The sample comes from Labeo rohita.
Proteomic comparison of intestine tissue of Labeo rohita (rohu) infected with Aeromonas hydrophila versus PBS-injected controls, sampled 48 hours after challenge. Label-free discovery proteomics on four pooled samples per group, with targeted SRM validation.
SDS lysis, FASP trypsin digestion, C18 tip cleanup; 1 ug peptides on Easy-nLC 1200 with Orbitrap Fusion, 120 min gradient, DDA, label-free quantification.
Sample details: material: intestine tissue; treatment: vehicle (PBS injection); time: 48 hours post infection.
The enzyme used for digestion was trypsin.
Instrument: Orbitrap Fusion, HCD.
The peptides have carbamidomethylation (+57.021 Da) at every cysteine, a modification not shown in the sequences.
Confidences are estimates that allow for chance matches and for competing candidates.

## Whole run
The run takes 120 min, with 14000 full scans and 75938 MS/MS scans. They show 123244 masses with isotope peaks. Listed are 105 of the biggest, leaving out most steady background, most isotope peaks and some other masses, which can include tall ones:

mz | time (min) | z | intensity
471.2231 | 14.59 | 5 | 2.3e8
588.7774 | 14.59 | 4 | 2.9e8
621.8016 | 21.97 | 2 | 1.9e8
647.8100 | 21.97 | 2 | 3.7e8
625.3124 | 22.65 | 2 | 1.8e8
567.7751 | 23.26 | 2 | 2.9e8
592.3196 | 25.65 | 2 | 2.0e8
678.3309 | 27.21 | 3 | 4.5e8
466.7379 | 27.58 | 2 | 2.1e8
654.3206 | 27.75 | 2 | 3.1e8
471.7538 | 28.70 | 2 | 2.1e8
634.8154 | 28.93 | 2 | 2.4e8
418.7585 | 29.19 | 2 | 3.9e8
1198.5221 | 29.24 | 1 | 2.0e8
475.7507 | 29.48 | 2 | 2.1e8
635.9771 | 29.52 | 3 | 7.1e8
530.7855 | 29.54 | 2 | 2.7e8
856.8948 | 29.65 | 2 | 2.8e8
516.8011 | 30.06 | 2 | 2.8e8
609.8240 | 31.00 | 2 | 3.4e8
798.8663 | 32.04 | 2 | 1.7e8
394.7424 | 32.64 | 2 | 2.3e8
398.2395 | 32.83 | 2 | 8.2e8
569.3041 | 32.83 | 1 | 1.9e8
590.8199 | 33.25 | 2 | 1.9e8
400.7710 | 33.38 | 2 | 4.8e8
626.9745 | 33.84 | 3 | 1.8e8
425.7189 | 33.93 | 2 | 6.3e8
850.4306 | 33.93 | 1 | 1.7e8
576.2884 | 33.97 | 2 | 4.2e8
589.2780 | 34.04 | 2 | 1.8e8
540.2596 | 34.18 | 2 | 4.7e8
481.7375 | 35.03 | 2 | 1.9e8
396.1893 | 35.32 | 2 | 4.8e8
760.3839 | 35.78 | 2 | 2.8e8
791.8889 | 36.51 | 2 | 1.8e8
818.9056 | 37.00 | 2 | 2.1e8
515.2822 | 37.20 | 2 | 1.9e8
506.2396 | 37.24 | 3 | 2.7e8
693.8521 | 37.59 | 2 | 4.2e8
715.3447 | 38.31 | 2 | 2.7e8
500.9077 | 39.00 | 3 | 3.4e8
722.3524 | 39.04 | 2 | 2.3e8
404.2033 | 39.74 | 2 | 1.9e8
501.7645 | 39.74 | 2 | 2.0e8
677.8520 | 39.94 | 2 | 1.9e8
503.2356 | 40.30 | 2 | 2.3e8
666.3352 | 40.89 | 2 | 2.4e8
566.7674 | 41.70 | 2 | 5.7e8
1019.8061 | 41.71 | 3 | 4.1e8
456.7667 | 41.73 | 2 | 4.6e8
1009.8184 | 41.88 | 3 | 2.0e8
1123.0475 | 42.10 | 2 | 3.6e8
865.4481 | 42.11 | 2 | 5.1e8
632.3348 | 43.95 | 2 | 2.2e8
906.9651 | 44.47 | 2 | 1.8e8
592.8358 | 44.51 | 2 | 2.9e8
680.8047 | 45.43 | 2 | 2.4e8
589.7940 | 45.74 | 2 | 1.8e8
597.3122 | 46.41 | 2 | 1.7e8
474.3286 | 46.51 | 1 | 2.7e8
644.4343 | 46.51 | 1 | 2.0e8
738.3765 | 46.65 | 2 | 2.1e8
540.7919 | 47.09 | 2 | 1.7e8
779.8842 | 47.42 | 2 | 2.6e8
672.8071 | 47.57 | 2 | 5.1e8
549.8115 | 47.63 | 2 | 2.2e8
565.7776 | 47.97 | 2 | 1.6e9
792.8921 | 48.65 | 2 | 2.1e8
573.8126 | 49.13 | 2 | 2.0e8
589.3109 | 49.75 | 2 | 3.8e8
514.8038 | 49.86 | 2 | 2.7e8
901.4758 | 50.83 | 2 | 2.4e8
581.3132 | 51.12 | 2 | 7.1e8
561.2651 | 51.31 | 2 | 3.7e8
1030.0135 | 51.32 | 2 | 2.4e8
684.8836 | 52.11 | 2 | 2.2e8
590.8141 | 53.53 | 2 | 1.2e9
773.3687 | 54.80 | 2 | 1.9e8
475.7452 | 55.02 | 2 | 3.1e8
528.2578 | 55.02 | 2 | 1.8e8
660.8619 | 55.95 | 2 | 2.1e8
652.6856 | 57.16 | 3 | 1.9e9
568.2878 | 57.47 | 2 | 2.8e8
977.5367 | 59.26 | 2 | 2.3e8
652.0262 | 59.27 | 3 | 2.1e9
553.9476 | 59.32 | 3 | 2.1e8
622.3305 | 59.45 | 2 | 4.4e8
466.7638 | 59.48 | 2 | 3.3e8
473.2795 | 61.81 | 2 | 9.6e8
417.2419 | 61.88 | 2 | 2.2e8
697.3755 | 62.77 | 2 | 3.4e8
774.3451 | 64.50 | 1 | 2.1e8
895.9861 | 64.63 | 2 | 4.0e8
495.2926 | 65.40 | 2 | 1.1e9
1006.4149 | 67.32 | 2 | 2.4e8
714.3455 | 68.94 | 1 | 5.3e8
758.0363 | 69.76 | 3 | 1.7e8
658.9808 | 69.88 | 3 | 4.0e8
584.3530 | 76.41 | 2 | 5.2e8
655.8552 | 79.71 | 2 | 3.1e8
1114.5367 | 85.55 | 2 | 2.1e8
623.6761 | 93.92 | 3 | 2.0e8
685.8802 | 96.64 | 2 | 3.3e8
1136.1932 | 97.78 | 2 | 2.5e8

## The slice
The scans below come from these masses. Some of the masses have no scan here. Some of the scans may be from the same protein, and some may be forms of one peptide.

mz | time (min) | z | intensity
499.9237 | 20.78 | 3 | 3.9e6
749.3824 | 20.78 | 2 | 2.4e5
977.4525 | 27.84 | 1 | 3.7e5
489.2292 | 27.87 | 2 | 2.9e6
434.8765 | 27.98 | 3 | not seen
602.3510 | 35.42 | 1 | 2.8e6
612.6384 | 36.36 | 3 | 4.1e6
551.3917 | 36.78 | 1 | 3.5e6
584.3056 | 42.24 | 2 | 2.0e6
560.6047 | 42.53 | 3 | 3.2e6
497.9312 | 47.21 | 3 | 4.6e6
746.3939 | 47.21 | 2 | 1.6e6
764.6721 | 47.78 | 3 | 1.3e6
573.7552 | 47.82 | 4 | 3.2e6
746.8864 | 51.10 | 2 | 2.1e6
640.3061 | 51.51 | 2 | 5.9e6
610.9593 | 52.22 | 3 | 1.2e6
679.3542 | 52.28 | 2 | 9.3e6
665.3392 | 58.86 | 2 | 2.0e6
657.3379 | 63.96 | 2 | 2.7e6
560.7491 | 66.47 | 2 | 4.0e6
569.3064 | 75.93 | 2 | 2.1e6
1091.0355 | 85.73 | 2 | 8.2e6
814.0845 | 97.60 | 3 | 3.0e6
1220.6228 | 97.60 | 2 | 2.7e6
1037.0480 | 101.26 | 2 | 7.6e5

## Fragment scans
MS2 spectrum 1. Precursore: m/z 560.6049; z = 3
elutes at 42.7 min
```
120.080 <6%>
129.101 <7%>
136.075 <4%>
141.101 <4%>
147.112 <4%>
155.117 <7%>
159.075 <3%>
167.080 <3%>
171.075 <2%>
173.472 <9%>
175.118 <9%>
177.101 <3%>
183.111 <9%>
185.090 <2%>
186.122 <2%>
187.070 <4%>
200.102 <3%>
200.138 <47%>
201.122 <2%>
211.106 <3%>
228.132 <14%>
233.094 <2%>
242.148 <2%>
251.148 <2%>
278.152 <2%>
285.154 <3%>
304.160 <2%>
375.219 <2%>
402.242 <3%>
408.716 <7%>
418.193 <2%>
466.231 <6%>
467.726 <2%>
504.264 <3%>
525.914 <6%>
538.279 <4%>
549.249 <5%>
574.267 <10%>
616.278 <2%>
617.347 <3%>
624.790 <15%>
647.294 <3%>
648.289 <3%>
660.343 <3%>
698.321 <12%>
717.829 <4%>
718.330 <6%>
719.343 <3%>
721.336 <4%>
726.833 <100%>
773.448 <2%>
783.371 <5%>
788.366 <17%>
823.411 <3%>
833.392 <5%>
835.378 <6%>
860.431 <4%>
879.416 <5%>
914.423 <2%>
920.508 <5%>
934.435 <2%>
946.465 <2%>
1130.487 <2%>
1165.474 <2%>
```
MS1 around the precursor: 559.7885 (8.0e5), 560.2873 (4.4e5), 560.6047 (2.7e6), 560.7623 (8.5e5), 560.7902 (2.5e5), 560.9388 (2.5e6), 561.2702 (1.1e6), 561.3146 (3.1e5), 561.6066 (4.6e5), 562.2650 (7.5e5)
Candidate: NLGFTSEDREENIR [99%]
Source protein: Bifunctional 3-phosphoadenosine 5-phosphosulfate synthase 2-like protein (ROHU_018157, A0A498NFB2)
Peak identities: 175.118 (y1+) | 402.242 (y3+) | 408.716 (y6++) | 466.231 (y7++) | 574.267 (y9++) | 624.790 (y10++) | 698.321 (y11++) | 726.833 (y12++) | 783.371 (y13++) | 228.132 (b2+) | 285.154 (b3+) | 914.423 (y7-NH3+) | 1130.487 (y9-NH3+) | 616.278 (y10-NH3++) | 717.829 (y12-H2O++) | 211.106 (b2-NH3+) | 200.138 (a2+) | 120.080 (imm(F)) | 718.330 (y12-H2O++ isotope)

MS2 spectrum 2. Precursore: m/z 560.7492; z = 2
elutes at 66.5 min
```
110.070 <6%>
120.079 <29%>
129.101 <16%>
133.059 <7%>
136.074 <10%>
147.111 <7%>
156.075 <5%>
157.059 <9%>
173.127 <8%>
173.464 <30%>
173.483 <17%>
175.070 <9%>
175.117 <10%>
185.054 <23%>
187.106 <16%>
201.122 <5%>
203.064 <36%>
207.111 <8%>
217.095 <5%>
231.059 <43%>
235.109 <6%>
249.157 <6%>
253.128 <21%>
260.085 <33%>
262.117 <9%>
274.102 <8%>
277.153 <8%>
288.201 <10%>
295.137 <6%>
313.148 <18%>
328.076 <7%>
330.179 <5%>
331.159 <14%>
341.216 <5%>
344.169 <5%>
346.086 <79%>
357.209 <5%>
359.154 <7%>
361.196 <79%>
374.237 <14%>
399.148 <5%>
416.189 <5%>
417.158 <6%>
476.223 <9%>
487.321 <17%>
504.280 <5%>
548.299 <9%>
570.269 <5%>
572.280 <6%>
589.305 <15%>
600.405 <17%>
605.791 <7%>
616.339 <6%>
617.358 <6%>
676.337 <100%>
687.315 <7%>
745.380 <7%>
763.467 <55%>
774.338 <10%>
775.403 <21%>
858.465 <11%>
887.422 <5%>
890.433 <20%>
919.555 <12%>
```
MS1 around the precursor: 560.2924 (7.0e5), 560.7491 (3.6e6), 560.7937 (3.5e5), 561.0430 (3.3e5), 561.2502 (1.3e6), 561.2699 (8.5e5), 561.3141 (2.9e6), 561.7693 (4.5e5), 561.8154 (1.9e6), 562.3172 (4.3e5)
Candidate: DDDVSLDWR [99%]
Source protein: Bifunctional 3-phosphoadenosine 5-phosphosulfate synthase 2-like protein (ROHU_018157, A0A498NFB2)
Peak identities: 175.117 (y1+) | 361.196 (y2+) | 476.223 (y3+) | 589.305 (y4+) | 676.337 (y5+) | 775.403 (y6+) | 890.433 (y7+) | 231.059 (b2+) | 346.086 (b3+) | 344.169 (y2-NH3+) | 572.280 (y4-NH3+) | 328.076 (b3-H2O+) | 203.064 (a2+) | 173.127 (internal-SL-CO) | 187.106 (internal-VS) | 201.122 (internal-SL) | 417.158 (internal-DDVS)

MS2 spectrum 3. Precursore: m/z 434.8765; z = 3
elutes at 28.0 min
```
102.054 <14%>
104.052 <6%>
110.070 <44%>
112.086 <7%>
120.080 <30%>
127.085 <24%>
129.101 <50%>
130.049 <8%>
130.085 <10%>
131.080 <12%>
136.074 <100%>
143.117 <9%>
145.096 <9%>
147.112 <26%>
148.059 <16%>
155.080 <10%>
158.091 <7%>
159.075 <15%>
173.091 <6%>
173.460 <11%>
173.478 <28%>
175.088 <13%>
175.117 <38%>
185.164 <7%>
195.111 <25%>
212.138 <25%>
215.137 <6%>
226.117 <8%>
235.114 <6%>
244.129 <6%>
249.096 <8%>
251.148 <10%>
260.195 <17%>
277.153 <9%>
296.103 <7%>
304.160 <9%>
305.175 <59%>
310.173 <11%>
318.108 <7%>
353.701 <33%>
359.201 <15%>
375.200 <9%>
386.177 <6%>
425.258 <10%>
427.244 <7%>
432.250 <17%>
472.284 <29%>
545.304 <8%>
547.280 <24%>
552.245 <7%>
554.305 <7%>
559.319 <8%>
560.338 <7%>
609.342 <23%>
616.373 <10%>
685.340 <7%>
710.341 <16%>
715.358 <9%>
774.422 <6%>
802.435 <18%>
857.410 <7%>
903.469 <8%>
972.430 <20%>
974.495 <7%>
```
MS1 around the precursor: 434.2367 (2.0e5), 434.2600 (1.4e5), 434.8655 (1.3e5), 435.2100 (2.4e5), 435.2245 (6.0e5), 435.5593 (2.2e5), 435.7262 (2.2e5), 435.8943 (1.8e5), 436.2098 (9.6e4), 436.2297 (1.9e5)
Candidate: KAMDFYDKER [99%]
Source protein: Bifunctional 3-phosphoadenosine 5-phosphosulfate synthase 2-like protein (ROHU_018157, A0A498NFB2)
Peak identities: 175.117 (y1+) | 304.160 (y2+) | 432.250 (y3+) | 547.280 (y4+) | 710.341 (y5+) | 857.410 (y6+) | 972.430 (y7+) | 552.245 (y8++) | 158.091 (y1-NH3+) | 318.108 (internal-AMD) | 102.054 (imm(E)) | 104.052 (imm(M)) | 112.086 (imm(R-NH3)) | 120.080 (imm(F)) | 136.074 (imm(Y))

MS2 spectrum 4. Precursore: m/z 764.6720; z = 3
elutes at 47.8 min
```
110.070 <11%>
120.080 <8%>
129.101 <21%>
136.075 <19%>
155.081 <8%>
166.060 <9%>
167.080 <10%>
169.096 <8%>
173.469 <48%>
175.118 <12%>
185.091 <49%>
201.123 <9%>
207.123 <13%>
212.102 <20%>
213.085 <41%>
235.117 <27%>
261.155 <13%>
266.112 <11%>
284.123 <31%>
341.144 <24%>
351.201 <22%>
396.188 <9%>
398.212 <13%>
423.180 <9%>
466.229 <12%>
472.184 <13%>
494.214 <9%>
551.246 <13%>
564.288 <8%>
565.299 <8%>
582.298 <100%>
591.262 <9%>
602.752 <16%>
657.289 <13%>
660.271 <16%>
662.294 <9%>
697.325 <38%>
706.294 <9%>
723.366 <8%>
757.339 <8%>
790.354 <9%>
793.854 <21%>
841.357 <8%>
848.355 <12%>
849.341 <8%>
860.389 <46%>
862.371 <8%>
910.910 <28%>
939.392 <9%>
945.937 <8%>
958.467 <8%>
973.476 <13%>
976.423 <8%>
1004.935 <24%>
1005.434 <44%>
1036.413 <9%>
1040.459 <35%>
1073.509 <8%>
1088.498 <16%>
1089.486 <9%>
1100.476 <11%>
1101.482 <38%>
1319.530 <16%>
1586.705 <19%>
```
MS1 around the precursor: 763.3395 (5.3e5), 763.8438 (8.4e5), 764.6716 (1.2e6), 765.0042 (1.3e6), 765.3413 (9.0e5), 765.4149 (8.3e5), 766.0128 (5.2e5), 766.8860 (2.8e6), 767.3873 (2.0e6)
Candidate: DPAGMPHPESGQDLYDPSHGGK [99%]
Source protein: Bifunctional 3-phosphoadenosine 5-phosphosulfate synthase 2-like protein (ROHU_018157, A0A498NFB2)
Peak identities: 261.155 (y3+) | 398.212 (y4+) | 582.298 (y6+) | 697.325 (y7+) | 860.389 (y8+) | 973.476 (y9+) | 1088.498 (y10+) | 1586.705 (y15+) | 793.854 (y15++) | 910.910 (y17++) | 976.423 (y18++) | 1004.935 (y19++) | 1040.459 (y20++) | 213.085 (b2+) | 284.123 (b3+) | 341.144 (b4+) | 472.184 (b5+) | 706.294 (b7+) | 602.752 (b12++) | 1319.530 (b13+) | 660.271 (b13++) | 129.101 (y1-H2O+) | 564.288 (y6-H2O+) | 266.112 (b3-H2O+) | 939.392 (b18-NH3++) | 1036.413 (b20-NH3++) | 185.091 (a2+) | 169.096 (internal-PA) | 207.123 (internal-PH-CO) | 235.117 (internal-PH) | 423.180 (internal-GMPH) | 110.070 (imm(H)) | 136.075 (imm(Y)) | 1005.434 (y19++ isotope)

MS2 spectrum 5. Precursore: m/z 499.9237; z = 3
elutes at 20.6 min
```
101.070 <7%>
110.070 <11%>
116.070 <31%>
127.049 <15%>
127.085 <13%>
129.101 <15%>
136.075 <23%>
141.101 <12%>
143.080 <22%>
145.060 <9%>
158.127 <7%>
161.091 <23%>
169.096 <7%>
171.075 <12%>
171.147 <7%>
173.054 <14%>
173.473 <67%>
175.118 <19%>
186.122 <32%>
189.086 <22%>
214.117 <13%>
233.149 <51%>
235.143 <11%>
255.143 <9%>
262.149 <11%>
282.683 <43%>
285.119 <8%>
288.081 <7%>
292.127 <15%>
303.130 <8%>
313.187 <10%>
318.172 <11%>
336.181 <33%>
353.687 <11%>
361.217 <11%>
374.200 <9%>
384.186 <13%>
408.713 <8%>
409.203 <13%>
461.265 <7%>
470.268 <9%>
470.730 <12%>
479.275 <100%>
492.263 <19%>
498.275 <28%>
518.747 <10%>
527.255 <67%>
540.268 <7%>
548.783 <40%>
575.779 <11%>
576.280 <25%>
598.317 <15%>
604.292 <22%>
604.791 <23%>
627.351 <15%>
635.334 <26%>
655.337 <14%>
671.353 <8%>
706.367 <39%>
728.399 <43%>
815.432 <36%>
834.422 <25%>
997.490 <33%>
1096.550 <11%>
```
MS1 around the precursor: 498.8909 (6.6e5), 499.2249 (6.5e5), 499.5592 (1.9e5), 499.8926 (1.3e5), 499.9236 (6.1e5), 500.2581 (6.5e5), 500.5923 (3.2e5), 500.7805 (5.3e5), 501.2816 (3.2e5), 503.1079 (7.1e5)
Candidate: STNVVYQAHHVSR [99%]
Source protein: Bifunctional 3-phosphoadenosine 5-phosphosulfate synthase 2-like protein (ROHU_018157, A0A498NFB2)
Peak identities: 175.118 (y1+) | 262.149 (y2+) | 361.217 (y3+) | 498.275 (y4+) | 635.334 (y5+) | 318.172 (y5++) | 706.367 (y6+) | 353.687 (y6++) | 834.422 (y7+) | 997.490 (y8+) | 1096.550 (y9+) | 548.783 (y9++) | 598.317 (y10++) | 655.337 (y11++) | 189.086 (b2+) | 303.130 (b3+) | 408.713 (y7-H2O++) | 409.203 (y7-NH3++) | 540.268 (y9-NH3++) | 171.075 (b2-H2O+) | 285.119 (b3-H2O+) | 384.186 (b4-H2O+) | 161.091 (a2+) | 313.187 (internal-NVV) | 101.070 (imm(Q)) | 110.070 (imm(H)) | 136.075 (imm(Y))

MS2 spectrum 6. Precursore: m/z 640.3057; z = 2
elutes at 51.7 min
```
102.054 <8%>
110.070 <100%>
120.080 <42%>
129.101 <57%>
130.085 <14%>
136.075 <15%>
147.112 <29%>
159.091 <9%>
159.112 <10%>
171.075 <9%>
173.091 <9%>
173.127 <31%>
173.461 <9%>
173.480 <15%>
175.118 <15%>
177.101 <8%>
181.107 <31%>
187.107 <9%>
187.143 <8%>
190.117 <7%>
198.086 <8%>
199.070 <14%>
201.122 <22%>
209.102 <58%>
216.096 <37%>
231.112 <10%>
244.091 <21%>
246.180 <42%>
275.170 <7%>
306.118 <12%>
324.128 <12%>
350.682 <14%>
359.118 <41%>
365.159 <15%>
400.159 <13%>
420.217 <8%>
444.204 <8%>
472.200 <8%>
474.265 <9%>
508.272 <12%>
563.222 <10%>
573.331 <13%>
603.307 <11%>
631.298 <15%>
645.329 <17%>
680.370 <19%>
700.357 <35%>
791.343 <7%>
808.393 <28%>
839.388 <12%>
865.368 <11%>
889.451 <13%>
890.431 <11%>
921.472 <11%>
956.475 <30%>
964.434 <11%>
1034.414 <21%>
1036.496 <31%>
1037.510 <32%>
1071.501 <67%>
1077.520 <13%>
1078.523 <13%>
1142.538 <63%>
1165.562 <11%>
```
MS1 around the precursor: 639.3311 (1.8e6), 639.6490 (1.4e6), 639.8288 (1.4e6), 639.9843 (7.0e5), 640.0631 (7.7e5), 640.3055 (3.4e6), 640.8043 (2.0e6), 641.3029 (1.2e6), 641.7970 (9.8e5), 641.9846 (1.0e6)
Candidate: HADFEFISGTR [99%]
Source protein: Bifunctional 3-phosphoadenosine 5-phosphosulfate synthase 2-like protein (ROHU_018157, A0A498NFB2)
Peak identities: 175.118 (y1+) | 420.217 (y4+) | 680.370 (y6+) | 956.475 (y8+) | 1071.501 (y9+) | 1142.538 (y10+) | 209.102 (b2+) | 324.128 (b3+) | 306.118 (b3-H2O+) | 181.107 (a2+) | 631.298 (prec-H2O++) | 102.054 (imm(E)) | 110.070 (imm(H)) | 120.080 (imm(F))

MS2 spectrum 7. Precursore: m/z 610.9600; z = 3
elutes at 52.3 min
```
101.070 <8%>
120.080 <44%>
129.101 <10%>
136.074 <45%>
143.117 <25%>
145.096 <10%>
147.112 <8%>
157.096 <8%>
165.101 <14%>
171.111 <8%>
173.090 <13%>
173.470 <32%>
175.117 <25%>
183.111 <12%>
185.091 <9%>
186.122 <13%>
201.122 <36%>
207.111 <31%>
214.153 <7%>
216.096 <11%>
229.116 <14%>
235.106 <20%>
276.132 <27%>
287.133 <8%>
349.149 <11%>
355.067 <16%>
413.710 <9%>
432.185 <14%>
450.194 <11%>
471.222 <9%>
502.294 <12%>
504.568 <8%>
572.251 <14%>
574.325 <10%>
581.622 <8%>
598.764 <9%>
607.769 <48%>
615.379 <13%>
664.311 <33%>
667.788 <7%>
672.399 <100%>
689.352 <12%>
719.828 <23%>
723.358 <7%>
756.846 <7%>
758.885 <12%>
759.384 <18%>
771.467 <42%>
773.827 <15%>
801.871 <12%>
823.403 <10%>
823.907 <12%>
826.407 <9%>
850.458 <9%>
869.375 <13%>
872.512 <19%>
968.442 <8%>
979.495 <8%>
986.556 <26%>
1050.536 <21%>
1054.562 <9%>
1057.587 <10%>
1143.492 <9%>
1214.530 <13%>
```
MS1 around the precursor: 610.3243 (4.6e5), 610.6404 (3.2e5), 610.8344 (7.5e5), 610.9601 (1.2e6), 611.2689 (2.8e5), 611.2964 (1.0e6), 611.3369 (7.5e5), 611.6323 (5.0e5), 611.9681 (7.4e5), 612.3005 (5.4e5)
Candidate: EVFQIASDDHDTAINR [99%]
Source protein: DCC-interacting protein 13-alpha (H4Q32_023150, A0ABQ8M8L3)
Peak identities: 175.117 (y1+) | 574.325 (y5+) | 689.352 (y6+) | 826.407 (y7+) | 413.710 (y7++) | 471.222 (y8++) | 1143.492 (y10+) | 572.251 (y10++) | 1214.530 (y11+) | 607.769 (y11++) | 664.311 (y12++) | 801.871 (y14++) | 229.116 (b2+) | 598.764 (y11-H2O++) | 719.828 (y13-NH3++) | 201.122 (a2+) | 101.070 (imm(Q)) | 120.080 (imm(F))

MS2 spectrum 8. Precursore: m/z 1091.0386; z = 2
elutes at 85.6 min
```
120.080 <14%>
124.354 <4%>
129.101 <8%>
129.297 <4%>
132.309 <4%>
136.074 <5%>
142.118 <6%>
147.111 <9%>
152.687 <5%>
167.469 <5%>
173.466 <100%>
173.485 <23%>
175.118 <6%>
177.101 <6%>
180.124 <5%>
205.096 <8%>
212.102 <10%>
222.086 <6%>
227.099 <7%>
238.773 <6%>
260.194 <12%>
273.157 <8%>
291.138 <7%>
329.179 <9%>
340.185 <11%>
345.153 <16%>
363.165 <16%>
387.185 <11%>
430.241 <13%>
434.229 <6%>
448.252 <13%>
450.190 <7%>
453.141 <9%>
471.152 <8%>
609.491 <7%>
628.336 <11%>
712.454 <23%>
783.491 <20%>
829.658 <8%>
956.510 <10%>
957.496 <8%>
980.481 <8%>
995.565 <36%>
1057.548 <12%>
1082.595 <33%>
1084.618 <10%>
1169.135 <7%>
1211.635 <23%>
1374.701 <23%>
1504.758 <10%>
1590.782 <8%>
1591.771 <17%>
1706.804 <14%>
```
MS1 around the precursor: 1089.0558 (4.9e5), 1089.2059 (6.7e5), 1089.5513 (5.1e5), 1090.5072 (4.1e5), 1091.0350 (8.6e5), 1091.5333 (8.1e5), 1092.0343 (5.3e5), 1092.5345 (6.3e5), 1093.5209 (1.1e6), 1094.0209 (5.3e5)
Candidate: GFTGIDSEYESPDAPELILK [99%]
Source protein: Bifunctional 3-phosphoadenosine 5-phosphosulfate synthase 2-like protein (ROHU_018157, A0A498NFB2)
Peak identities: 147.111 (y1+) | 260.194 (y2+) | 712.454 (y6+) | 783.491 (y7+) | 995.565 (y9+) | 1082.595 (y10+) | 1211.635 (y11+) | 1374.701 (y12+) | 1590.782 (y14+) | 205.096 (b2+) | 363.165 (b4+) | 129.101 (y1-H2O+) | 980.481 (y18-NH3++) | 345.153 (b4-H2O+) | 177.101 (a2+) | 340.185 (internal-PEL) | 387.185 (internal-TGID) | 120.080 (imm(F)) | 136.074 (imm(Y))

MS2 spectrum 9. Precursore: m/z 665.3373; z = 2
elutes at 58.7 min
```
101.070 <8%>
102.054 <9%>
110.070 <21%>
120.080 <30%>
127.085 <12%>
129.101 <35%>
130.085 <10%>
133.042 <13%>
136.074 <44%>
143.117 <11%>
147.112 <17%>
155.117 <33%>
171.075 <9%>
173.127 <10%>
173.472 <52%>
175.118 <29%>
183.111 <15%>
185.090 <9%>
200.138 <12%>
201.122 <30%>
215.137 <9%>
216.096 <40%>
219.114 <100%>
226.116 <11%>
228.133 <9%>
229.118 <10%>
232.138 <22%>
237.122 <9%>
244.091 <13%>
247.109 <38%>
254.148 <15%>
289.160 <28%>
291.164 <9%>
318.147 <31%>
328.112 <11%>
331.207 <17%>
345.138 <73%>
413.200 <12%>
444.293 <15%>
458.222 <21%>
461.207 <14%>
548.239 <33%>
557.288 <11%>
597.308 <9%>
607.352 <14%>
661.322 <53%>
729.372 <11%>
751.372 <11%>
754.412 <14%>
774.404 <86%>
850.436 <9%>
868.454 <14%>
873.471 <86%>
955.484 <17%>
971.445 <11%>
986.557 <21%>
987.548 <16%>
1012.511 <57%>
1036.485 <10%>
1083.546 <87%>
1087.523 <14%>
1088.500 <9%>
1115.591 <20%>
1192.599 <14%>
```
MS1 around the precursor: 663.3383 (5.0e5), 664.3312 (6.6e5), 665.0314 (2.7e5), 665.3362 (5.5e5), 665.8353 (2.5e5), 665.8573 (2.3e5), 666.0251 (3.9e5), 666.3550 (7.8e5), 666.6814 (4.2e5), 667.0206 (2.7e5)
Candidate: M[+15.9949]VAGSNFYIVGR [99%]
Source protein: Bifunctional 3-phosphoadenosine 5-phosphosulfate synthase 2-like protein (ROHU_018157, A0A498NFB2)
Peak identities: 175.118 (y1+) | 232.138 (y2+) | 331.207 (y3+) | 444.293 (y4+) | 607.352 (y5+) | 754.412 (y6+) | 868.454 (y7+) | 955.484 (y8+) | 1012.511 (y9+) | 1083.546 (y10+) | 247.109 (b2+) | 318.147 (b3+) | 183.111 (b2-CH4SO+) | 254.148 (b3-CH4SO+) | 219.114 (a2+) | 228.133 (internal-VAG) | 120.080 (imm(F)) | 136.074 (imm(Y))
Probable co-eluting peptide: TNEIVILSGDGGR (2+, m/z 665.85): 216.096 (b2+) | 289.160 (y3+) | 345.138 (b3+) | 458.222 (b4+) | 461.207 (y5+) | 548.239 (y6+) | 557.288 (b5+) | 661.322 (y7+) | 774.404 (y8+) | 873.471 (y9+) | 986.557 (y10+) | 1115.591 (y11+)

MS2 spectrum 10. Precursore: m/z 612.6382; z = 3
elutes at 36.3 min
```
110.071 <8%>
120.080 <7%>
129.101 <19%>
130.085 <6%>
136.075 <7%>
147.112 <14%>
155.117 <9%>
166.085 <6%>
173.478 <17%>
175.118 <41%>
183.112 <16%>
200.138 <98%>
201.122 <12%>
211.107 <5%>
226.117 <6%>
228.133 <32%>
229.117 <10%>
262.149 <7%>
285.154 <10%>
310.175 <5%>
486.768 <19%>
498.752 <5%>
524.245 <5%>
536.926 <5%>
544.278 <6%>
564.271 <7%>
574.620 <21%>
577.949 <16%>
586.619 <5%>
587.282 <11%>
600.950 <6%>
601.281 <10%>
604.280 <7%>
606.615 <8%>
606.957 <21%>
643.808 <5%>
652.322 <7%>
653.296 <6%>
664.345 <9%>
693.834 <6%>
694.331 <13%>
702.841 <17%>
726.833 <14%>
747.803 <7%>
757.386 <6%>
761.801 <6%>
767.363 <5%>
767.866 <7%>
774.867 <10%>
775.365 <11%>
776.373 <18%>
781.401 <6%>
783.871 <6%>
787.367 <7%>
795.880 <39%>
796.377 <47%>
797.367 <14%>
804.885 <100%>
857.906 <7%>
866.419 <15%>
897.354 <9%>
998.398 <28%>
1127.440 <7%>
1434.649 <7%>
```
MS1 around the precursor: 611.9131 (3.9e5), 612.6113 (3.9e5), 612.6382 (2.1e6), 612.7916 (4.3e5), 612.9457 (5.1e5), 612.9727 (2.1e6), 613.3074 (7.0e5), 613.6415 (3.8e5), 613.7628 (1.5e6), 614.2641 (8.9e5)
Against scan 1, this peptide measures about 156.10 Da heavier. Shared peaks include scan 1's b2+, b3+ and y1+. Shifted by that mass, divided by the ion's charge: that scan's y6++ to 486.768 (y7++ here), y7++ to 544.278 (y8++ here), y9++ to 652.322 (y10++ here), y10++ to 702.841 (y11++ here), y11++ to 776.373 (y12++ here).
Candidate: NLGFTSEDREENIRR [99%]
Source protein: Bifunctional 3-phosphoadenosine 5-phosphosulfate synthase 2-like protein (ROHU_018157, A0A498NFB2)
Peak identities: 175.118 (y1+) | 486.768 (y7++) | 544.278 (y8++) | 652.322 (y10++) | 702.841 (y11++) | 776.373 (y12++) | 804.885 (y13++) | 536.926 (y13+++) | 574.620 (y14+++) | 228.133 (b2+) | 285.154 (b3+) | 643.808 (y10-NH3++) | 693.834 (y11-H2O++) | 694.331 (y11-NH3++) | 767.363 (y12-H2O++) | 767.866 (y12-NH3++) | 795.880 (y13-H2O++) | 796.377 (y13-NH3++) | 211.107 (b2-NH3+) | 200.138 (a2+) | 606.957 (prec-NH3+++) | 120.080 (imm(F))

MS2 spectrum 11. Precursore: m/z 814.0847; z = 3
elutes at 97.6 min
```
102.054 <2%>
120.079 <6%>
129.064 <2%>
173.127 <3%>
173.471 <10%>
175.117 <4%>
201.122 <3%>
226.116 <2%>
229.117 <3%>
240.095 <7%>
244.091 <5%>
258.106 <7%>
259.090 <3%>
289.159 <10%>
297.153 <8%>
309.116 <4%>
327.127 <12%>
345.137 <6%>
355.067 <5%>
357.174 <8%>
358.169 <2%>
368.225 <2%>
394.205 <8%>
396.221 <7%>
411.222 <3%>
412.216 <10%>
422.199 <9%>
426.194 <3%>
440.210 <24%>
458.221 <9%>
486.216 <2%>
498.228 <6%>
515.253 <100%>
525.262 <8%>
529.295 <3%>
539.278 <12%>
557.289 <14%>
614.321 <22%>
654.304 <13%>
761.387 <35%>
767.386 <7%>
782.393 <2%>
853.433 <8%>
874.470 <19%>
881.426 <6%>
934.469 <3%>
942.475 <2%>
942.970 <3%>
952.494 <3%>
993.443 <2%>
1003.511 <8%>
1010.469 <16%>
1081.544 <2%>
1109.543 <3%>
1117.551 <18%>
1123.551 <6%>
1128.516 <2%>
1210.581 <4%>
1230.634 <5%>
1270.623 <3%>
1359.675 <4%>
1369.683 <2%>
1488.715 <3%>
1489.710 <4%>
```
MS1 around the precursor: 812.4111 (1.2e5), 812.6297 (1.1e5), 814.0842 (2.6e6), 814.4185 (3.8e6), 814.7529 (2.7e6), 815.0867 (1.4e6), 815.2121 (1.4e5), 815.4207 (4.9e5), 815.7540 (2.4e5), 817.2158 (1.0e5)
Candidate: EQSIVPAGAVEEINELFVPENR [99%]
Source protein: Bifunctional 3-phosphoadenosine 5-phosphosulfate synthase 2-like protein (ROHU_018157, A0A498NFB2)
Peak identities: 175.117 (y1+) | 289.159 (y2+) | 515.253 (y4+) | 614.321 (y5+) | 761.387 (y6+) | 874.470 (y7+) | 1003.511 (y8+) | 1117.551 (y9+) | 1230.634 (y10+) | 1359.675 (y11+) | 1488.715 (y12+) | 942.475 (y17++) | 258.106 (b2+) | 345.137 (b3+) | 458.221 (b4+) | 557.289 (b5+) | 782.393 (b8+) | 853.433 (b9+) | 952.494 (b10+) | 1081.544 (b11+) | 1210.581 (b12+) | 498.228 (y4-NH3+) | 240.095 (b2-H2O+) | 327.127 (b3-H2O+) | 440.210 (b4-H2O+) | 539.278 (b5-H2O+) | 102.054 (a1+) | 529.295 (a5+) | 129.064 (internal-AG) | 173.127 (internal-SI-CO) | 201.122 (internal-SI) | 226.116 (internal-PAG) | 229.117 (internal-VE) | 244.091 (internal-NE) | 259.090 (internal-EE) | 297.153 (internal-PAGA) | 357.174 (internal-EIN) | 396.221 (internal-PAGAV) | 486.216 (internal-EEIN) | 525.262 (internal-PAGAVE) | 120.079 (imm(F)) | 942.970 (y17++ isotope) | 1489.710 (y12+ isotope)

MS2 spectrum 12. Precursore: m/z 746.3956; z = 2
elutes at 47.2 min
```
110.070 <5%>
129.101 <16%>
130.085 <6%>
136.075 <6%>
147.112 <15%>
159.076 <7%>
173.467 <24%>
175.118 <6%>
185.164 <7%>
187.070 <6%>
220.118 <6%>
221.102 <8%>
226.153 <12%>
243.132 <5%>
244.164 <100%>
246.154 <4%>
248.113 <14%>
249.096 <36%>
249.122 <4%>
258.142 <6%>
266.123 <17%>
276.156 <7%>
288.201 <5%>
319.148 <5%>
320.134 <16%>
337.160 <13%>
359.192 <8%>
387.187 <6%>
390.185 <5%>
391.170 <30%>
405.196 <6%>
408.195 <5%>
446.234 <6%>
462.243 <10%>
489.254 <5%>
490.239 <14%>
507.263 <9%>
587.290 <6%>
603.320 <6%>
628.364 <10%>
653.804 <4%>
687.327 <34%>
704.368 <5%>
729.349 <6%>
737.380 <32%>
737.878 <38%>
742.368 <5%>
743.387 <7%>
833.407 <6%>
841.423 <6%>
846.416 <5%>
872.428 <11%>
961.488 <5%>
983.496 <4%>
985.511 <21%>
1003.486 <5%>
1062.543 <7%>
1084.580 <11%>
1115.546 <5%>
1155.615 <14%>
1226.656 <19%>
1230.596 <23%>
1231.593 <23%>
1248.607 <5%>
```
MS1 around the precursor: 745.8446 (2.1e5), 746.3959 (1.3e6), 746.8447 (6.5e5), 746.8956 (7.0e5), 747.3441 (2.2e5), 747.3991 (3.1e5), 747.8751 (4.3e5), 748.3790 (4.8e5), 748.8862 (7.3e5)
Candidate: QHAAVLEDGVLDPK [99%]
Source protein: Bifunctional 3-phosphoadenosine 5-phosphosulfate synthase 2-like protein (ROHU_018157, A0A498NFB2)
Peak identities: 147.112 (y1+) | 244.164 (y2+) | 359.192 (y3+) | 628.364 (y6+) | 743.387 (y7+) | 872.428 (y8+) | 985.511 (y9+) | 1084.580 (y10+) | 1155.615 (y11+) | 1226.656 (y12+) | 266.123 (b2+) | 337.160 (b3+) | 408.195 (b4+) | 507.263 (b5+) | 1248.607 (b12+) | 129.101 (y1-H2O+) | 130.085 (y1-NH3+) | 226.153 (y2-H2O+) | 248.113 (b2-H2O+) | 249.096 (b2-NH3+) | 319.148 (b3-H2O+) | 320.134 (b3-NH3+) | 390.185 (b4-H2O+) | 391.170 (b4-NH3+) | 489.254 (b5-H2O+) | 490.239 (b5-NH3+) | 603.320 (b6-NH3+) | 1230.596 (b12-H2O+) | 1231.593 (b12-NH3+) | 737.380 (prec-H2O++) | 737.878 (prec-NH3++) | 243.132 (internal-LE) | 110.070 (imm(H))

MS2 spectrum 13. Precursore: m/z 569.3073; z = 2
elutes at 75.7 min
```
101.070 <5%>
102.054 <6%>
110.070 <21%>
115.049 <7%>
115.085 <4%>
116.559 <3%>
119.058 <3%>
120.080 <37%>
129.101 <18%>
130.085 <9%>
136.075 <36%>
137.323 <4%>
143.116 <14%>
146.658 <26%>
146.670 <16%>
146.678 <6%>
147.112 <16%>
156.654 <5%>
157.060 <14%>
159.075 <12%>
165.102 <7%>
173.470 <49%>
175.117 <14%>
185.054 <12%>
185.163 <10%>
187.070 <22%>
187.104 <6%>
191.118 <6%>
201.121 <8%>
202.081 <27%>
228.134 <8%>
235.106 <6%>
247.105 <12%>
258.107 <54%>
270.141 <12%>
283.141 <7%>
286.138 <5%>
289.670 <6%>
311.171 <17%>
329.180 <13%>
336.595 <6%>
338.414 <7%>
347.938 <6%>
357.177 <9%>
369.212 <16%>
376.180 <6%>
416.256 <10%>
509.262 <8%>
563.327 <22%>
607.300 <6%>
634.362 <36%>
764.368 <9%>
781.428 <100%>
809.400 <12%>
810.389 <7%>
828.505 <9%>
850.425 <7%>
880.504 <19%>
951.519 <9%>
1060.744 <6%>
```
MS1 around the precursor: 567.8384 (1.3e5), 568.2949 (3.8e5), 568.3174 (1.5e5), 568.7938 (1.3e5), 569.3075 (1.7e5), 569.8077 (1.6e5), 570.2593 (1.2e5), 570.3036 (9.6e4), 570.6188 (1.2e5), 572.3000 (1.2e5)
Candidate: ADAVFAFQLR [99%]
Source protein: Bifunctional 3-phosphoadenosine 5-phosphosulfate synthase 2-like protein (ROHU_018157, A0A498NFB2)
Peak identities: 175.117 (y1+) | 416.256 (y3+) | 563.327 (y4+) | 634.362 (y5+) | 781.428 (y6+) | 880.504 (y7+) | 187.070 (b2+) | 258.107 (b3+) | 357.177 (b4+) | 159.075 (a2+) | 329.180 (a4+) | 286.138 (internal-DAV) | 101.070 (imm(Q)) | 120.080 (imm(F))

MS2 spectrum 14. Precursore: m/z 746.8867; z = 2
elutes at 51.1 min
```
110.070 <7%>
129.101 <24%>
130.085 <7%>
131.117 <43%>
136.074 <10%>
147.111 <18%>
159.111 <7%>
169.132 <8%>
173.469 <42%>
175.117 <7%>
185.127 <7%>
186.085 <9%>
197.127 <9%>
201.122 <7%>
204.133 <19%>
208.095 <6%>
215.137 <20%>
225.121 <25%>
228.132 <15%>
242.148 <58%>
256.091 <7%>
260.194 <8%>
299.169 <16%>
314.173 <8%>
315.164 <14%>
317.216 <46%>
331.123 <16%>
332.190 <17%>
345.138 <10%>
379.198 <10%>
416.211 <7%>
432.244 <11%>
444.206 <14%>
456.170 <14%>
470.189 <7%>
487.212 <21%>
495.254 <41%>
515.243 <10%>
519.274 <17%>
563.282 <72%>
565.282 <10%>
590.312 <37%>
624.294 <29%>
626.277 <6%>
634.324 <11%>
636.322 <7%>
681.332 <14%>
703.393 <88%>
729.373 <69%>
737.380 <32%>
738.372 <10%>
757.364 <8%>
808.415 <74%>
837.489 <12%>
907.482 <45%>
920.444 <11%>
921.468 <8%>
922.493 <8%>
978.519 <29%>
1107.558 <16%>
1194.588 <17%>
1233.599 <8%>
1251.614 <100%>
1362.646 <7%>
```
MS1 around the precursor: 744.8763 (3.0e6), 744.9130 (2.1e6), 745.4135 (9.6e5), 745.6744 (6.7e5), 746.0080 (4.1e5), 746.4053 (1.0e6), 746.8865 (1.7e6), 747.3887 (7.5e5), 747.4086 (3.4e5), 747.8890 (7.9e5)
Candidate: LQGSEAVALEYQGK [99%]
Source protein: Bifunctional 3-phosphoadenosine 5-phosphosulfate synthase 2-like protein (ROHU_018157, A0A498NFB2)
Peak identities: 147.111 (y1+) | 204.133 (y2+) | 332.190 (y3+) | 495.254 (y4+) | 624.294 (y5+) | 737.380 (y6+) | 808.415 (y7+) | 907.482 (y8+) | 978.519 (y9+) | 1107.558 (y10+) | 1194.588 (y11+) | 1251.614 (y12+) | 242.148 (b2+) | 299.169 (b3+) | 515.243 (b5+) | 129.101 (y1-H2O+) | 130.085 (y1-NH3+) | 315.164 (y3-NH3+) | 1233.599 (y12-H2O+) | 1362.646 (y13-NH3+) | 681.332 (y13-H2O++) | 225.121 (b2-NH3+) | 738.372 (prec-NH3++) | 185.127 (internal-AL) | 186.085 (internal-QG) | 345.138 (internal-GSEA) | 136.074 (imm(Y))

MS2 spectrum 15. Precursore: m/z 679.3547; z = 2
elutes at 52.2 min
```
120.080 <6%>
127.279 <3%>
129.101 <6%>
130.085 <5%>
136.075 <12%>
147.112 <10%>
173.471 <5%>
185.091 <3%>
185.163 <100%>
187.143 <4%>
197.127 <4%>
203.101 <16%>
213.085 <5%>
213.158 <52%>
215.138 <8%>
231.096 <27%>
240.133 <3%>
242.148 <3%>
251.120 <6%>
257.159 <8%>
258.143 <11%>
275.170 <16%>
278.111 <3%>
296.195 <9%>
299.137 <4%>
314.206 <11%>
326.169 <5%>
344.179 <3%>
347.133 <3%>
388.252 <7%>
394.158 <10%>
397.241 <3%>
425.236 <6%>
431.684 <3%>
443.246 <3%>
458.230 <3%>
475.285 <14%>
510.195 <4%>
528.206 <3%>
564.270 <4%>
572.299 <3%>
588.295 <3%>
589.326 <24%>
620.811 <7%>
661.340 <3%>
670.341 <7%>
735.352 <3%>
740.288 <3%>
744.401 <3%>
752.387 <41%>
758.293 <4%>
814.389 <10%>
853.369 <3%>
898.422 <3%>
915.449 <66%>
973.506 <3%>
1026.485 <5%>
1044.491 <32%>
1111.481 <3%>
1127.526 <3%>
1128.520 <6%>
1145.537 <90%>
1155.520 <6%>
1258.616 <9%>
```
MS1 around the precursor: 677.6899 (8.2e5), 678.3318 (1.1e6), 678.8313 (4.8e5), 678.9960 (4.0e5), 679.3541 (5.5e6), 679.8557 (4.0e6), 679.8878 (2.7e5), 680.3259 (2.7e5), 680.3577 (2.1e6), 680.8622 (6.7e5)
Candidate: VLTEYYNSIQK [99%]
Source protein: Bifunctional 3-phosphoadenosine 5-phosphosulfate synthase 2-like protein (ROHU_018157, A0A498NFB2)
Peak identities: 147.112 (y1+) | 275.170 (y2+) | 388.252 (y3+) | 475.285 (y4+) | 589.326 (y5+) | 752.387 (y6+) | 915.449 (y7+) | 458.230 (y7++) | 1044.491 (y8+) | 1145.537 (y9+) | 1258.616 (y10+) | 213.158 (b2+) | 314.206 (b3+) | 443.246 (b4+) | 129.101 (y1-H2O+) | 130.085 (y1-NH3+) | 257.159 (y2-H2O+) | 258.143 (y2-NH3+) | 572.299 (y5-NH3+) | 898.422 (y7-NH3+) | 1026.485 (y8-H2O+) | 1127.526 (y9-H2O+) | 1128.520 (y9-NH3+) | 564.270 (y9-H2O++) | 620.811 (y10-H2O++) | 296.195 (b3-H2O+) | 425.236 (b4-H2O+) | 588.295 (b5-H2O+) | 185.163 (a2+) | 670.341 (prec-H2O++) | 187.143 (internal-LT-CO) | 197.127 (internal-LT-H2O) | 203.101 (internal-TE-CO) | 213.085 (internal-TE-H2O) | 215.138 (internal-LT) | 231.096 (internal-TE) | 242.148 (internal-IQ) | 278.111 (internal-YN) | 326.169 (internal-LTE-H2O) | 344.179 (internal-LTE) | 394.158 (internal-TEY) | 528.206 (internal-YYNS) | 136.075 (imm(Y))

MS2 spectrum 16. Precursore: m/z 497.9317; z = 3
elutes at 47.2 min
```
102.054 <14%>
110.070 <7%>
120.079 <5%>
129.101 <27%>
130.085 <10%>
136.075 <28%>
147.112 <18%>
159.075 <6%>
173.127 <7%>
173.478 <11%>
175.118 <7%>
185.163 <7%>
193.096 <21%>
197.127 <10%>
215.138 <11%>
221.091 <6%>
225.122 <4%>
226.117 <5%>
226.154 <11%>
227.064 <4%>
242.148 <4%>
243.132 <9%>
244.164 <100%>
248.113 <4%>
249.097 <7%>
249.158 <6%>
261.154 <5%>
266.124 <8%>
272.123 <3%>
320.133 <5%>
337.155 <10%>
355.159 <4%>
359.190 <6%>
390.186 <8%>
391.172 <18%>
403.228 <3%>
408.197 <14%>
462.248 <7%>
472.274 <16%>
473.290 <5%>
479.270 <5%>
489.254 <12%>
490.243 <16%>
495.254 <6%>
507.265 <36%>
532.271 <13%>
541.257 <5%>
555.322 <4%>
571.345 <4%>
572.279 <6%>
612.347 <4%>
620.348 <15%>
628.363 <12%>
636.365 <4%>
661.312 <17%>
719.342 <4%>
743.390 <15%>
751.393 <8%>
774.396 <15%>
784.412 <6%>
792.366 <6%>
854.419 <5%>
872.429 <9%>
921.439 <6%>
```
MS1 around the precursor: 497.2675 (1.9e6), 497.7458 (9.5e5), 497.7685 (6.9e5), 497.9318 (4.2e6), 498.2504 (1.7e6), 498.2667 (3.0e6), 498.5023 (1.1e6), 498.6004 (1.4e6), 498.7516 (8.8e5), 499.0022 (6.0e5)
The same neutral mass as scan 12, at another charge and at about the same time. The peaks in common include scan 12's b4+, b5+, y1+, y2+, y3+, y6+, y7+ and y8+.
Candidate: QHAAVLEDGVLDPK [99%]
Source protein: Bifunctional 3-phosphoadenosine 5-phosphosulfate synthase 2-like protein (ROHU_018157, A0A498NFB2)
Peak identities: 147.112 (y1+) | 244.164 (y2+) | 359.190 (y3+) | 472.274 (y4+) | 571.345 (y5+) | 628.363 (y6+) | 743.390 (y7+) | 872.429 (y8+) | 266.124 (b2+) | 408.197 (b4+) | 507.265 (b5+) | 620.348 (b6+) | 921.439 (b9+) | 129.101 (y1-H2O+) | 130.085 (y1-NH3+) | 226.154 (y2-H2O+) | 854.419 (y8-H2O+) | 248.113 (b2-H2O+) | 249.097 (b2-NH3+) | 320.133 (b3-NH3+) | 390.186 (b4-H2O+) | 391.172 (b4-NH3+) | 489.254 (b5-H2O+) | 490.243 (b5-NH3+) | 479.270 (a5+) | 215.138 (internal-LE-CO) | 225.122 (internal-LE-H2O) | 242.148 (internal-AAV) | 243.132 (internal-LE) | 272.123 (internal-DGV) | 102.054 (imm(E)) | 110.070 (imm(H))

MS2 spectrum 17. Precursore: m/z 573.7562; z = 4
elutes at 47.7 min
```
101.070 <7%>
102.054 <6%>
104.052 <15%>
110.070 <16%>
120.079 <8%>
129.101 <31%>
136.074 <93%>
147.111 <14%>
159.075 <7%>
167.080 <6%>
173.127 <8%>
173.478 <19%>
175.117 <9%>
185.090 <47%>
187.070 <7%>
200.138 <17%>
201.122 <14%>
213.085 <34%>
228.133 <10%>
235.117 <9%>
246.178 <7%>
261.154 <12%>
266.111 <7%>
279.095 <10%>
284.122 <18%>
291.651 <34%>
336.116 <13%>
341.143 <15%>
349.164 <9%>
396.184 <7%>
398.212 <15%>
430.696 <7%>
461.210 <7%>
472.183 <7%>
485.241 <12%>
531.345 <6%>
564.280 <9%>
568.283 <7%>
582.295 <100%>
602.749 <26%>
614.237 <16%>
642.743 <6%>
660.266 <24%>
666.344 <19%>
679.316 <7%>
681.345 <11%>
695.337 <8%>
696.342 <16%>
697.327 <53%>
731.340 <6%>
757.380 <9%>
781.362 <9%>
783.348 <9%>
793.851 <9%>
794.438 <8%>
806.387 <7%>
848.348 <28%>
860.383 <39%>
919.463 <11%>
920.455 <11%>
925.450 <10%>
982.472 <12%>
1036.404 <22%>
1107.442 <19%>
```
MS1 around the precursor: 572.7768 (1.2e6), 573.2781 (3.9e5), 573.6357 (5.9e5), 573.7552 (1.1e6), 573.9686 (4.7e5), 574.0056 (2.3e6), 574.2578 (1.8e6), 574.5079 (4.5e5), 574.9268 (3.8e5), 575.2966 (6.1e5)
Same neutral mass as scan 4, at another charge and at about the same time. Shared peaks include scan 4's b12++, b13++, y3+, y4+, y6+, y7+, y8+ and y15++.
Candidate: DPAGMPHPESGQDLYDPSHGGK [99%]
Source protein: Bifunctional 3-phosphoadenosine 5-phosphosulfate synthase 2-like protein (ROHU_018157, A0A498NFB2)
Peak identities: 147.111 (y1+) | 261.154 (y3+) | 398.212 (y4+) | 485.241 (y5+) | 582.295 (y6+) | 291.651 (y6++) | 697.327 (y7+) | 349.164 (y7++) | 860.383 (y8+) | 430.696 (y8++) | 793.851 (y15++) | 213.085 (b2+) | 284.122 (b3+) | 341.143 (b4+) | 472.183 (b5+) | 602.749 (b12++) | 660.266 (b13++) | 129.101 (y1-H2O+) | 564.280 (y6-H2O+) | 679.316 (y7-H2O+) | 266.111 (b3-H2O+) | 185.090 (a2+) | 235.117 (internal-PH) | 279.095 (internal-YD) | 461.210 (internal-PHPE) | 614.237 (internal-PESGQD) | 101.070 (imm(Q)) | 102.054 (imm(E)) | 104.052 (imm(M)) | 110.070 (imm(H)) | 136.074 (imm(Y))

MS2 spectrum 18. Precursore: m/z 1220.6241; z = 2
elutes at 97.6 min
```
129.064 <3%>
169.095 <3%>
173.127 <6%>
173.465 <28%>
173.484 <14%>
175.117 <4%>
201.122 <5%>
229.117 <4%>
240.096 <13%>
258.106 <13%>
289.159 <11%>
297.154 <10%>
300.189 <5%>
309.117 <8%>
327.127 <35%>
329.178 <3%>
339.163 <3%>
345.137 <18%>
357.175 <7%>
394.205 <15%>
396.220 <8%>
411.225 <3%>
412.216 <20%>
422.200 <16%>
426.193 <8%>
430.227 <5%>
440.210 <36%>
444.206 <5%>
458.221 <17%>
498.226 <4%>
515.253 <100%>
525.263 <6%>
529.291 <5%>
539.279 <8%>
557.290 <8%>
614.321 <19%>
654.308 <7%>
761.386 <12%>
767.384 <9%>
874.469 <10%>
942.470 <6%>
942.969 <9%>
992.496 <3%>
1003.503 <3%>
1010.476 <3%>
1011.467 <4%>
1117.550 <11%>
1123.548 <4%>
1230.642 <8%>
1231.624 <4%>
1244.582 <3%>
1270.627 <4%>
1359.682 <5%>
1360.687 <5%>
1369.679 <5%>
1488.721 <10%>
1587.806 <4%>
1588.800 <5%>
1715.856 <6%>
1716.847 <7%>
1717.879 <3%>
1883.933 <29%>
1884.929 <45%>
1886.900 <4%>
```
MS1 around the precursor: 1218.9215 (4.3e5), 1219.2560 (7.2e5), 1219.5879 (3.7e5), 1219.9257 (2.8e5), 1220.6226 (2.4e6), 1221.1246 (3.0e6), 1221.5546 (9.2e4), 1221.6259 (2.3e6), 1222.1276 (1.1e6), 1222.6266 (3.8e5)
Same neutral mass as scan 11, at another charge and at about the same time. Recurring here: scan 11's y6+, y7+, y8+, y9+, y10+, y11+, y12+ and y17++.
Candidate: EQSIVPAGAVEEINELFVPENR [99%]
Source protein: Bifunctional 3-phosphoadenosine 5-phosphosulfate synthase 2-like protein (ROHU_018157, A0A498NFB2)
Peak identities: 175.117 (y1+) | 289.159 (y2+) | 515.253 (y4+) | 614.321 (y5+) | 761.386 (y6+) | 874.469 (y7+) | 1003.503 (y8+) | 1117.550 (y9+) | 1230.642 (y10+) | 1359.682 (y11+) | 1488.721 (y12+) | 1587.806 (y13+) | 1715.856 (y15+) | 1883.933 (y17+) | 942.470 (y17++) | 258.106 (b2+) | 345.137 (b3+) | 458.221 (b4+) | 557.290 (b5+) | 498.226 (y4-NH3+) | 240.096 (b2-H2O+) | 327.127 (b3-H2O+) | 440.210 (b4-H2O+) | 539.279 (b5-H2O+) | 430.227 (a4+) | 529.291 (a5+) | 129.064 (internal-AG) | 169.095 (internal-PA) | 173.127 (internal-SI-CO) | 201.122 (internal-SI) | 229.117 (internal-VE) | 297.154 (internal-PAGA) | 300.189 (internal-SIV) | 329.178 (internal-QSI) | 339.163 (internal-EIN-H2O) | 357.175 (internal-EIN) | 396.220 (internal-PAGAV) | 525.263 (internal-PAGAVE) | 942.969 (y17++ isotope) | 1360.687 (y11+ isotope) | 1588.800 (y13+ isotope) | 1716.847 (y15+ isotope) | 1884.929 (y17+ isotope)

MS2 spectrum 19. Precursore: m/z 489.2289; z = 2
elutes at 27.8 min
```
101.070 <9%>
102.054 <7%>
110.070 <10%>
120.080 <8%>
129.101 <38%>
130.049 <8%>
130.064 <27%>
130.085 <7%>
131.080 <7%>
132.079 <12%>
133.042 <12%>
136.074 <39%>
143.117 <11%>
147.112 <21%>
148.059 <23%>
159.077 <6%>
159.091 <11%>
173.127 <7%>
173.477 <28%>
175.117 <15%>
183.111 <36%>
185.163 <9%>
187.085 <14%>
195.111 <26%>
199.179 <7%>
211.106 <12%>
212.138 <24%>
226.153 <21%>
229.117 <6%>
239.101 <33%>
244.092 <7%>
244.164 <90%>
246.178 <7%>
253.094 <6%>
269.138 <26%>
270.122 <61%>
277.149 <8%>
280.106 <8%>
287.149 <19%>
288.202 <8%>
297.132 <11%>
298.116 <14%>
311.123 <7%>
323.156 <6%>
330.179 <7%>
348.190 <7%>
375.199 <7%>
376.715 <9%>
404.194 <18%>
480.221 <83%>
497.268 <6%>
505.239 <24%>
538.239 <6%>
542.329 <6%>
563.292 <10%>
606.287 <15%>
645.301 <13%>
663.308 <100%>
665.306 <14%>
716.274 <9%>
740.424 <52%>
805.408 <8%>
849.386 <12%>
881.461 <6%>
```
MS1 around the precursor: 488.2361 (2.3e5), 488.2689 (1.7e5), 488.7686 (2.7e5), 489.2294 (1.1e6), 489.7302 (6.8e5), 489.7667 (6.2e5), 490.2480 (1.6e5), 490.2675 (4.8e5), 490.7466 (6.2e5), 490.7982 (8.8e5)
Candidate: QWGTTCPK [99%]
Source protein: Bifunctional 3-phosphoadenosine 5-phosphosulfate synthase 2-like protein (ROHU_018157, A0A498NFB2)
Peak identities: 147.112 (y1+) | 244.164 (y2+) | 404.194 (y3+) | 505.239 (y4+) | 606.287 (y5+) | 663.308 (y6+) | 849.386 (y7+) | 129.101 (y1-H2O+) | 130.085 (y1-NH3+) | 226.153 (y2-H2O+) | 645.301 (y6-H2O+) | 323.156 (y6-H2O++) | 297.132 (b2-H2O+) | 298.116 (b2-NH3+) | 716.274 (b6-H2O+) | 101.070 (a1+) | 287.149 (a2+) | 480.221 (prec-H2O++) | 133.042 (imm(C(cam))) | 159.091 (imm(W))

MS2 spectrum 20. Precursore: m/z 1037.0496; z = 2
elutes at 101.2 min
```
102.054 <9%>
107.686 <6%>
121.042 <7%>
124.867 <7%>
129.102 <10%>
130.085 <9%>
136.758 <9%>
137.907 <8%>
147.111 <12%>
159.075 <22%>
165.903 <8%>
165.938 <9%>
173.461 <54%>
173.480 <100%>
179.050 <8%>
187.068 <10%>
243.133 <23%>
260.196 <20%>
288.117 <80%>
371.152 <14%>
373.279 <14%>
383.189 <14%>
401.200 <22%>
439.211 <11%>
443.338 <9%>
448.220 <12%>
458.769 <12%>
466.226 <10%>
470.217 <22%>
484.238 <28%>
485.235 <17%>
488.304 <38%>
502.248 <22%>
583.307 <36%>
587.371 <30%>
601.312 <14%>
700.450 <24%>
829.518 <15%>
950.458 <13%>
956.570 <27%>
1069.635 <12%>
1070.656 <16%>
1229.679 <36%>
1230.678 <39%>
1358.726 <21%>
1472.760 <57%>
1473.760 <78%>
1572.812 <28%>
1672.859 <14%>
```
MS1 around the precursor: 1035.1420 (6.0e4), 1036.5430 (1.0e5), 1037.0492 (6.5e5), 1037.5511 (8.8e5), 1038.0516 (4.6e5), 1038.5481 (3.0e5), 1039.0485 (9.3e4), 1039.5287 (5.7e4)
Candidate: TGELTVNECIQQLVDLLK [99%]
Source protein: Bifunctional 3-phosphoadenosine 5-phosphosulfate synthase 2-like protein (ROHU_018157, A0A498NFB2)
Peak identities: 147.111 (y1+) | 260.196 (y2+) | 373.279 (y3+) | 488.304 (y4+) | 587.371 (y5+) | 700.450 (y6+) | 956.570 (y8+) | 1229.679 (y10+) | 1358.726 (y11+) | 1472.760 (y12+) | 1672.859 (y14+) | 159.075 (b2+) | 288.117 (b3+) | 401.200 (b4+) | 502.248 (b5+) | 601.312 (b6+) | 129.102 (y1-H2O+) | 130.085 (y1-NH3+) | 383.189 (b4-H2O+) | 484.238 (b5-H2O+) | 583.307 (b6-H2O+) | 187.068 (internal-GE) | 243.133 (internal-EL) | 102.054 (imm(E)) | 1230.678 (y10+ isotope) | 1473.760 (y12+ isotope)

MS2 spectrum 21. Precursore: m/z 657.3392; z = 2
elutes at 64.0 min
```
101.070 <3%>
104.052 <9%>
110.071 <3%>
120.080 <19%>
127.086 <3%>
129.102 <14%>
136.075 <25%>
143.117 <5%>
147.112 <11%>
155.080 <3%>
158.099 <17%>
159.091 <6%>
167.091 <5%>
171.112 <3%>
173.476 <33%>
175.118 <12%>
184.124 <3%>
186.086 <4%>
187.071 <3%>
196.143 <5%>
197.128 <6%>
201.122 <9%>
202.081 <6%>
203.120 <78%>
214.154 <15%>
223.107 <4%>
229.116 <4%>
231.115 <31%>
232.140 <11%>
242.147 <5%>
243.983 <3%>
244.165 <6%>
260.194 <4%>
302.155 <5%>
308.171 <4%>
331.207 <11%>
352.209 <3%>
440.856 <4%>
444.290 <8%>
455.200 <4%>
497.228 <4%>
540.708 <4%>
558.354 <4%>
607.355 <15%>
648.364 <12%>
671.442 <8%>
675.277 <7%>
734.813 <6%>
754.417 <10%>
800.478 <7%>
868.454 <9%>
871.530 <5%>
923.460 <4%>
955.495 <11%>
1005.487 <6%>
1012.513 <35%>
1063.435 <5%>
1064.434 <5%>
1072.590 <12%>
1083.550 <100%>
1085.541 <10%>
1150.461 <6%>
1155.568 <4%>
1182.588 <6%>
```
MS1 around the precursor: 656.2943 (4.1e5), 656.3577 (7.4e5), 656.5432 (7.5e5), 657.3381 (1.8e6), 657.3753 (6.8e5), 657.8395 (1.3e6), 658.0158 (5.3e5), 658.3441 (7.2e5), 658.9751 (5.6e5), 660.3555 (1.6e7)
Relative to scan 9, the neutral mass is about 16.00 Da lighter. The peaks in common include that scan's y3+, y4+, y5+, y6+, y7+, y8+, y9+ and y10+. Shifted by that mass: scan 9's b2+ to 231.115, b3+ to 302.155.
Candidate: MVAGSNFYIVGR [99%]
Source protein: Bifunctional 3-phosphoadenosine 5-phosphosulfate synthase 2-like protein (ROHU_018157, A0A498NFB2)
Peak identities: 175.118 (y1+) | 232.140 (y2+) | 331.207 (y3+) | 444.290 (y4+) | 607.355 (y5+) | 754.417 (y6+) | 868.454 (y7+) | 955.495 (y8+) | 1012.513 (y9+) | 1083.550 (y10+) | 231.115 (b2+) | 302.155 (b3+) | 203.120 (a2+) | 143.117 (internal-VA-CO) | 171.112 (internal-VA) | 202.081 (internal-SN) | 104.052 (imm(M)) | 120.080 (imm(F)) | 136.075 (imm(Y))
Probable co-eluting peptide: QLSNAELGQLIK (2+, m/z 657.38): 147.112 (y1+) | 242.147 (b2+) | 260.194 (y2+) | 558.354 (y5+) | 671.442 (y6+) | 800.478 (y7+) | 1072.590 (y10+)

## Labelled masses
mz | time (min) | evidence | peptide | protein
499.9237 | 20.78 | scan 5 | STNVVYQAHHVSR | Bifunctional 3-phosphoadenosine 5-phosphosulfate synthase 2-like protein (A0A498NFB2)
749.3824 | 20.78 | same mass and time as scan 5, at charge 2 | STNVVYQAHHVSR | Bifunctional 3-phosphoadenosine 5-phosphosulfate synthase 2-like protein (A0A498NFB2)
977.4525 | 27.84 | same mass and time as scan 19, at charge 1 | QWGTTCPK | Bifunctional 3-phosphoadenosine 5-phosphosulfate synthase 2-like protein (A0A498NFB2)
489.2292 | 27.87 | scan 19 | QWGTTCPK | Bifunctional 3-phosphoadenosine 5-phosphosulfate synthase 2-like protein (A0A498NFB2)
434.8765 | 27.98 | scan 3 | KAMDFYDKER | Bifunctional 3-phosphoadenosine 5-phosphosulfate synthase 2-like protein (A0A498NFB2)
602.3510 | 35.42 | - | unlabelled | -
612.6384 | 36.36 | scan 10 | NLGFTSEDREENIRR | Bifunctional 3-phosphoadenosine 5-phosphosulfate synthase 2-like protein (A0A498NFB2)
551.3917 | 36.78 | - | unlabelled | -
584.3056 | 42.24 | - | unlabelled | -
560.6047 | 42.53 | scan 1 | NLGFTSEDREENIR | Bifunctional 3-phosphoadenosine 5-phosphosulfate synthase 2-like protein (A0A498NFB2)
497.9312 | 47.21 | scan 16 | QHAAVLEDGVLDPK | Bifunctional 3-phosphoadenosine 5-phosphosulfate synthase 2-like protein (A0A498NFB2)
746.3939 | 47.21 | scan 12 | QHAAVLEDGVLDPK | Bifunctional 3-phosphoadenosine 5-phosphosulfate synthase 2-like protein (A0A498NFB2)
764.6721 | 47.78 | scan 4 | DPAGMPHPESGQDLYDPSHGGK | Bifunctional 3-phosphoadenosine 5-phosphosulfate synthase 2-like protein (A0A498NFB2)
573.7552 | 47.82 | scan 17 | DPAGMPHPESGQDLYDPSHGGK | Bifunctional 3-phosphoadenosine 5-phosphosulfate synthase 2-like protein (A0A498NFB2)
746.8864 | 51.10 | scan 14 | LQGSEAVALEYQGK | Bifunctional 3-phosphoadenosine 5-phosphosulfate synthase 2-like protein (A0A498NFB2)
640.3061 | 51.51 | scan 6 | HADFEFISGTR | Bifunctional 3-phosphoadenosine 5-phosphosulfate synthase 2-like protein (A0A498NFB2)
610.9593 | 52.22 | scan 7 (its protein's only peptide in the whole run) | EVFQIASDDHDTAINR | DCC-interacting protein 13-alpha (A0ABQ8M8L3) (rests on one peptide)
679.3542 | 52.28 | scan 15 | VLTEYYNSIQK | Bifunctional 3-phosphoadenosine 5-phosphosulfate synthase 2-like protein (A0A498NFB2)
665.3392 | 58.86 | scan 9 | M[+15.9949]VAGSNFYIVGR | Bifunctional 3-phosphoadenosine 5-phosphosulfate synthase 2-like protein (A0A498NFB2)
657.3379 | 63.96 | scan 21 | MVAGSNFYIVGR | Bifunctional 3-phosphoadenosine 5-phosphosulfate synthase 2-like protein (A0A498NFB2)
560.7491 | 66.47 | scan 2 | DDDVSLDWR | Bifunctional 3-phosphoadenosine 5-phosphosulfate synthase 2-like protein (A0A498NFB2)
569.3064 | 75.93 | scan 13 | ADAVFAFQLR | Bifunctional 3-phosphoadenosine 5-phosphosulfate synthase 2-like protein (A0A498NFB2)
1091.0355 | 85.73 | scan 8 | GFTGIDSEYESPDAPELILK | Bifunctional 3-phosphoadenosine 5-phosphosulfate synthase 2-like protein (A0A498NFB2)
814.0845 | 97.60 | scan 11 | EQSIVPAGAVEEINELFVPENR | Bifunctional 3-phosphoadenosine 5-phosphosulfate synthase 2-like protein (A0A498NFB2)
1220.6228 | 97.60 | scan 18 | EQSIVPAGAVEEINELFVPENR | Bifunctional 3-phosphoadenosine 5-phosphosulfate synthase 2-like protein (A0A498NFB2)
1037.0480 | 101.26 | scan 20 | TGELTVNECIQQLVDLLK | Bifunctional 3-phosphoadenosine 5-phosphosulfate synthase 2-like protein (A0A498NFB2)

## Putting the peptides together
- Scans 1, 2, 3, 4, 5, 6, 8, 9, 10, 11, 12, 13, 14, 15, 16, 17, 18, 19, 20 and 21: 16 peptides of Bifunctional 3-phosphoadenosine 5-phosphosulfate synthase 2-like protein (ROHU_018157, A0A498NFB2). These scans cover residues 14-26, 87-101, 173-232, 309-322, 344-351, 401-410, 449-457, 460-473, 500-533, 559-579 and 602-612 of its 614 residues.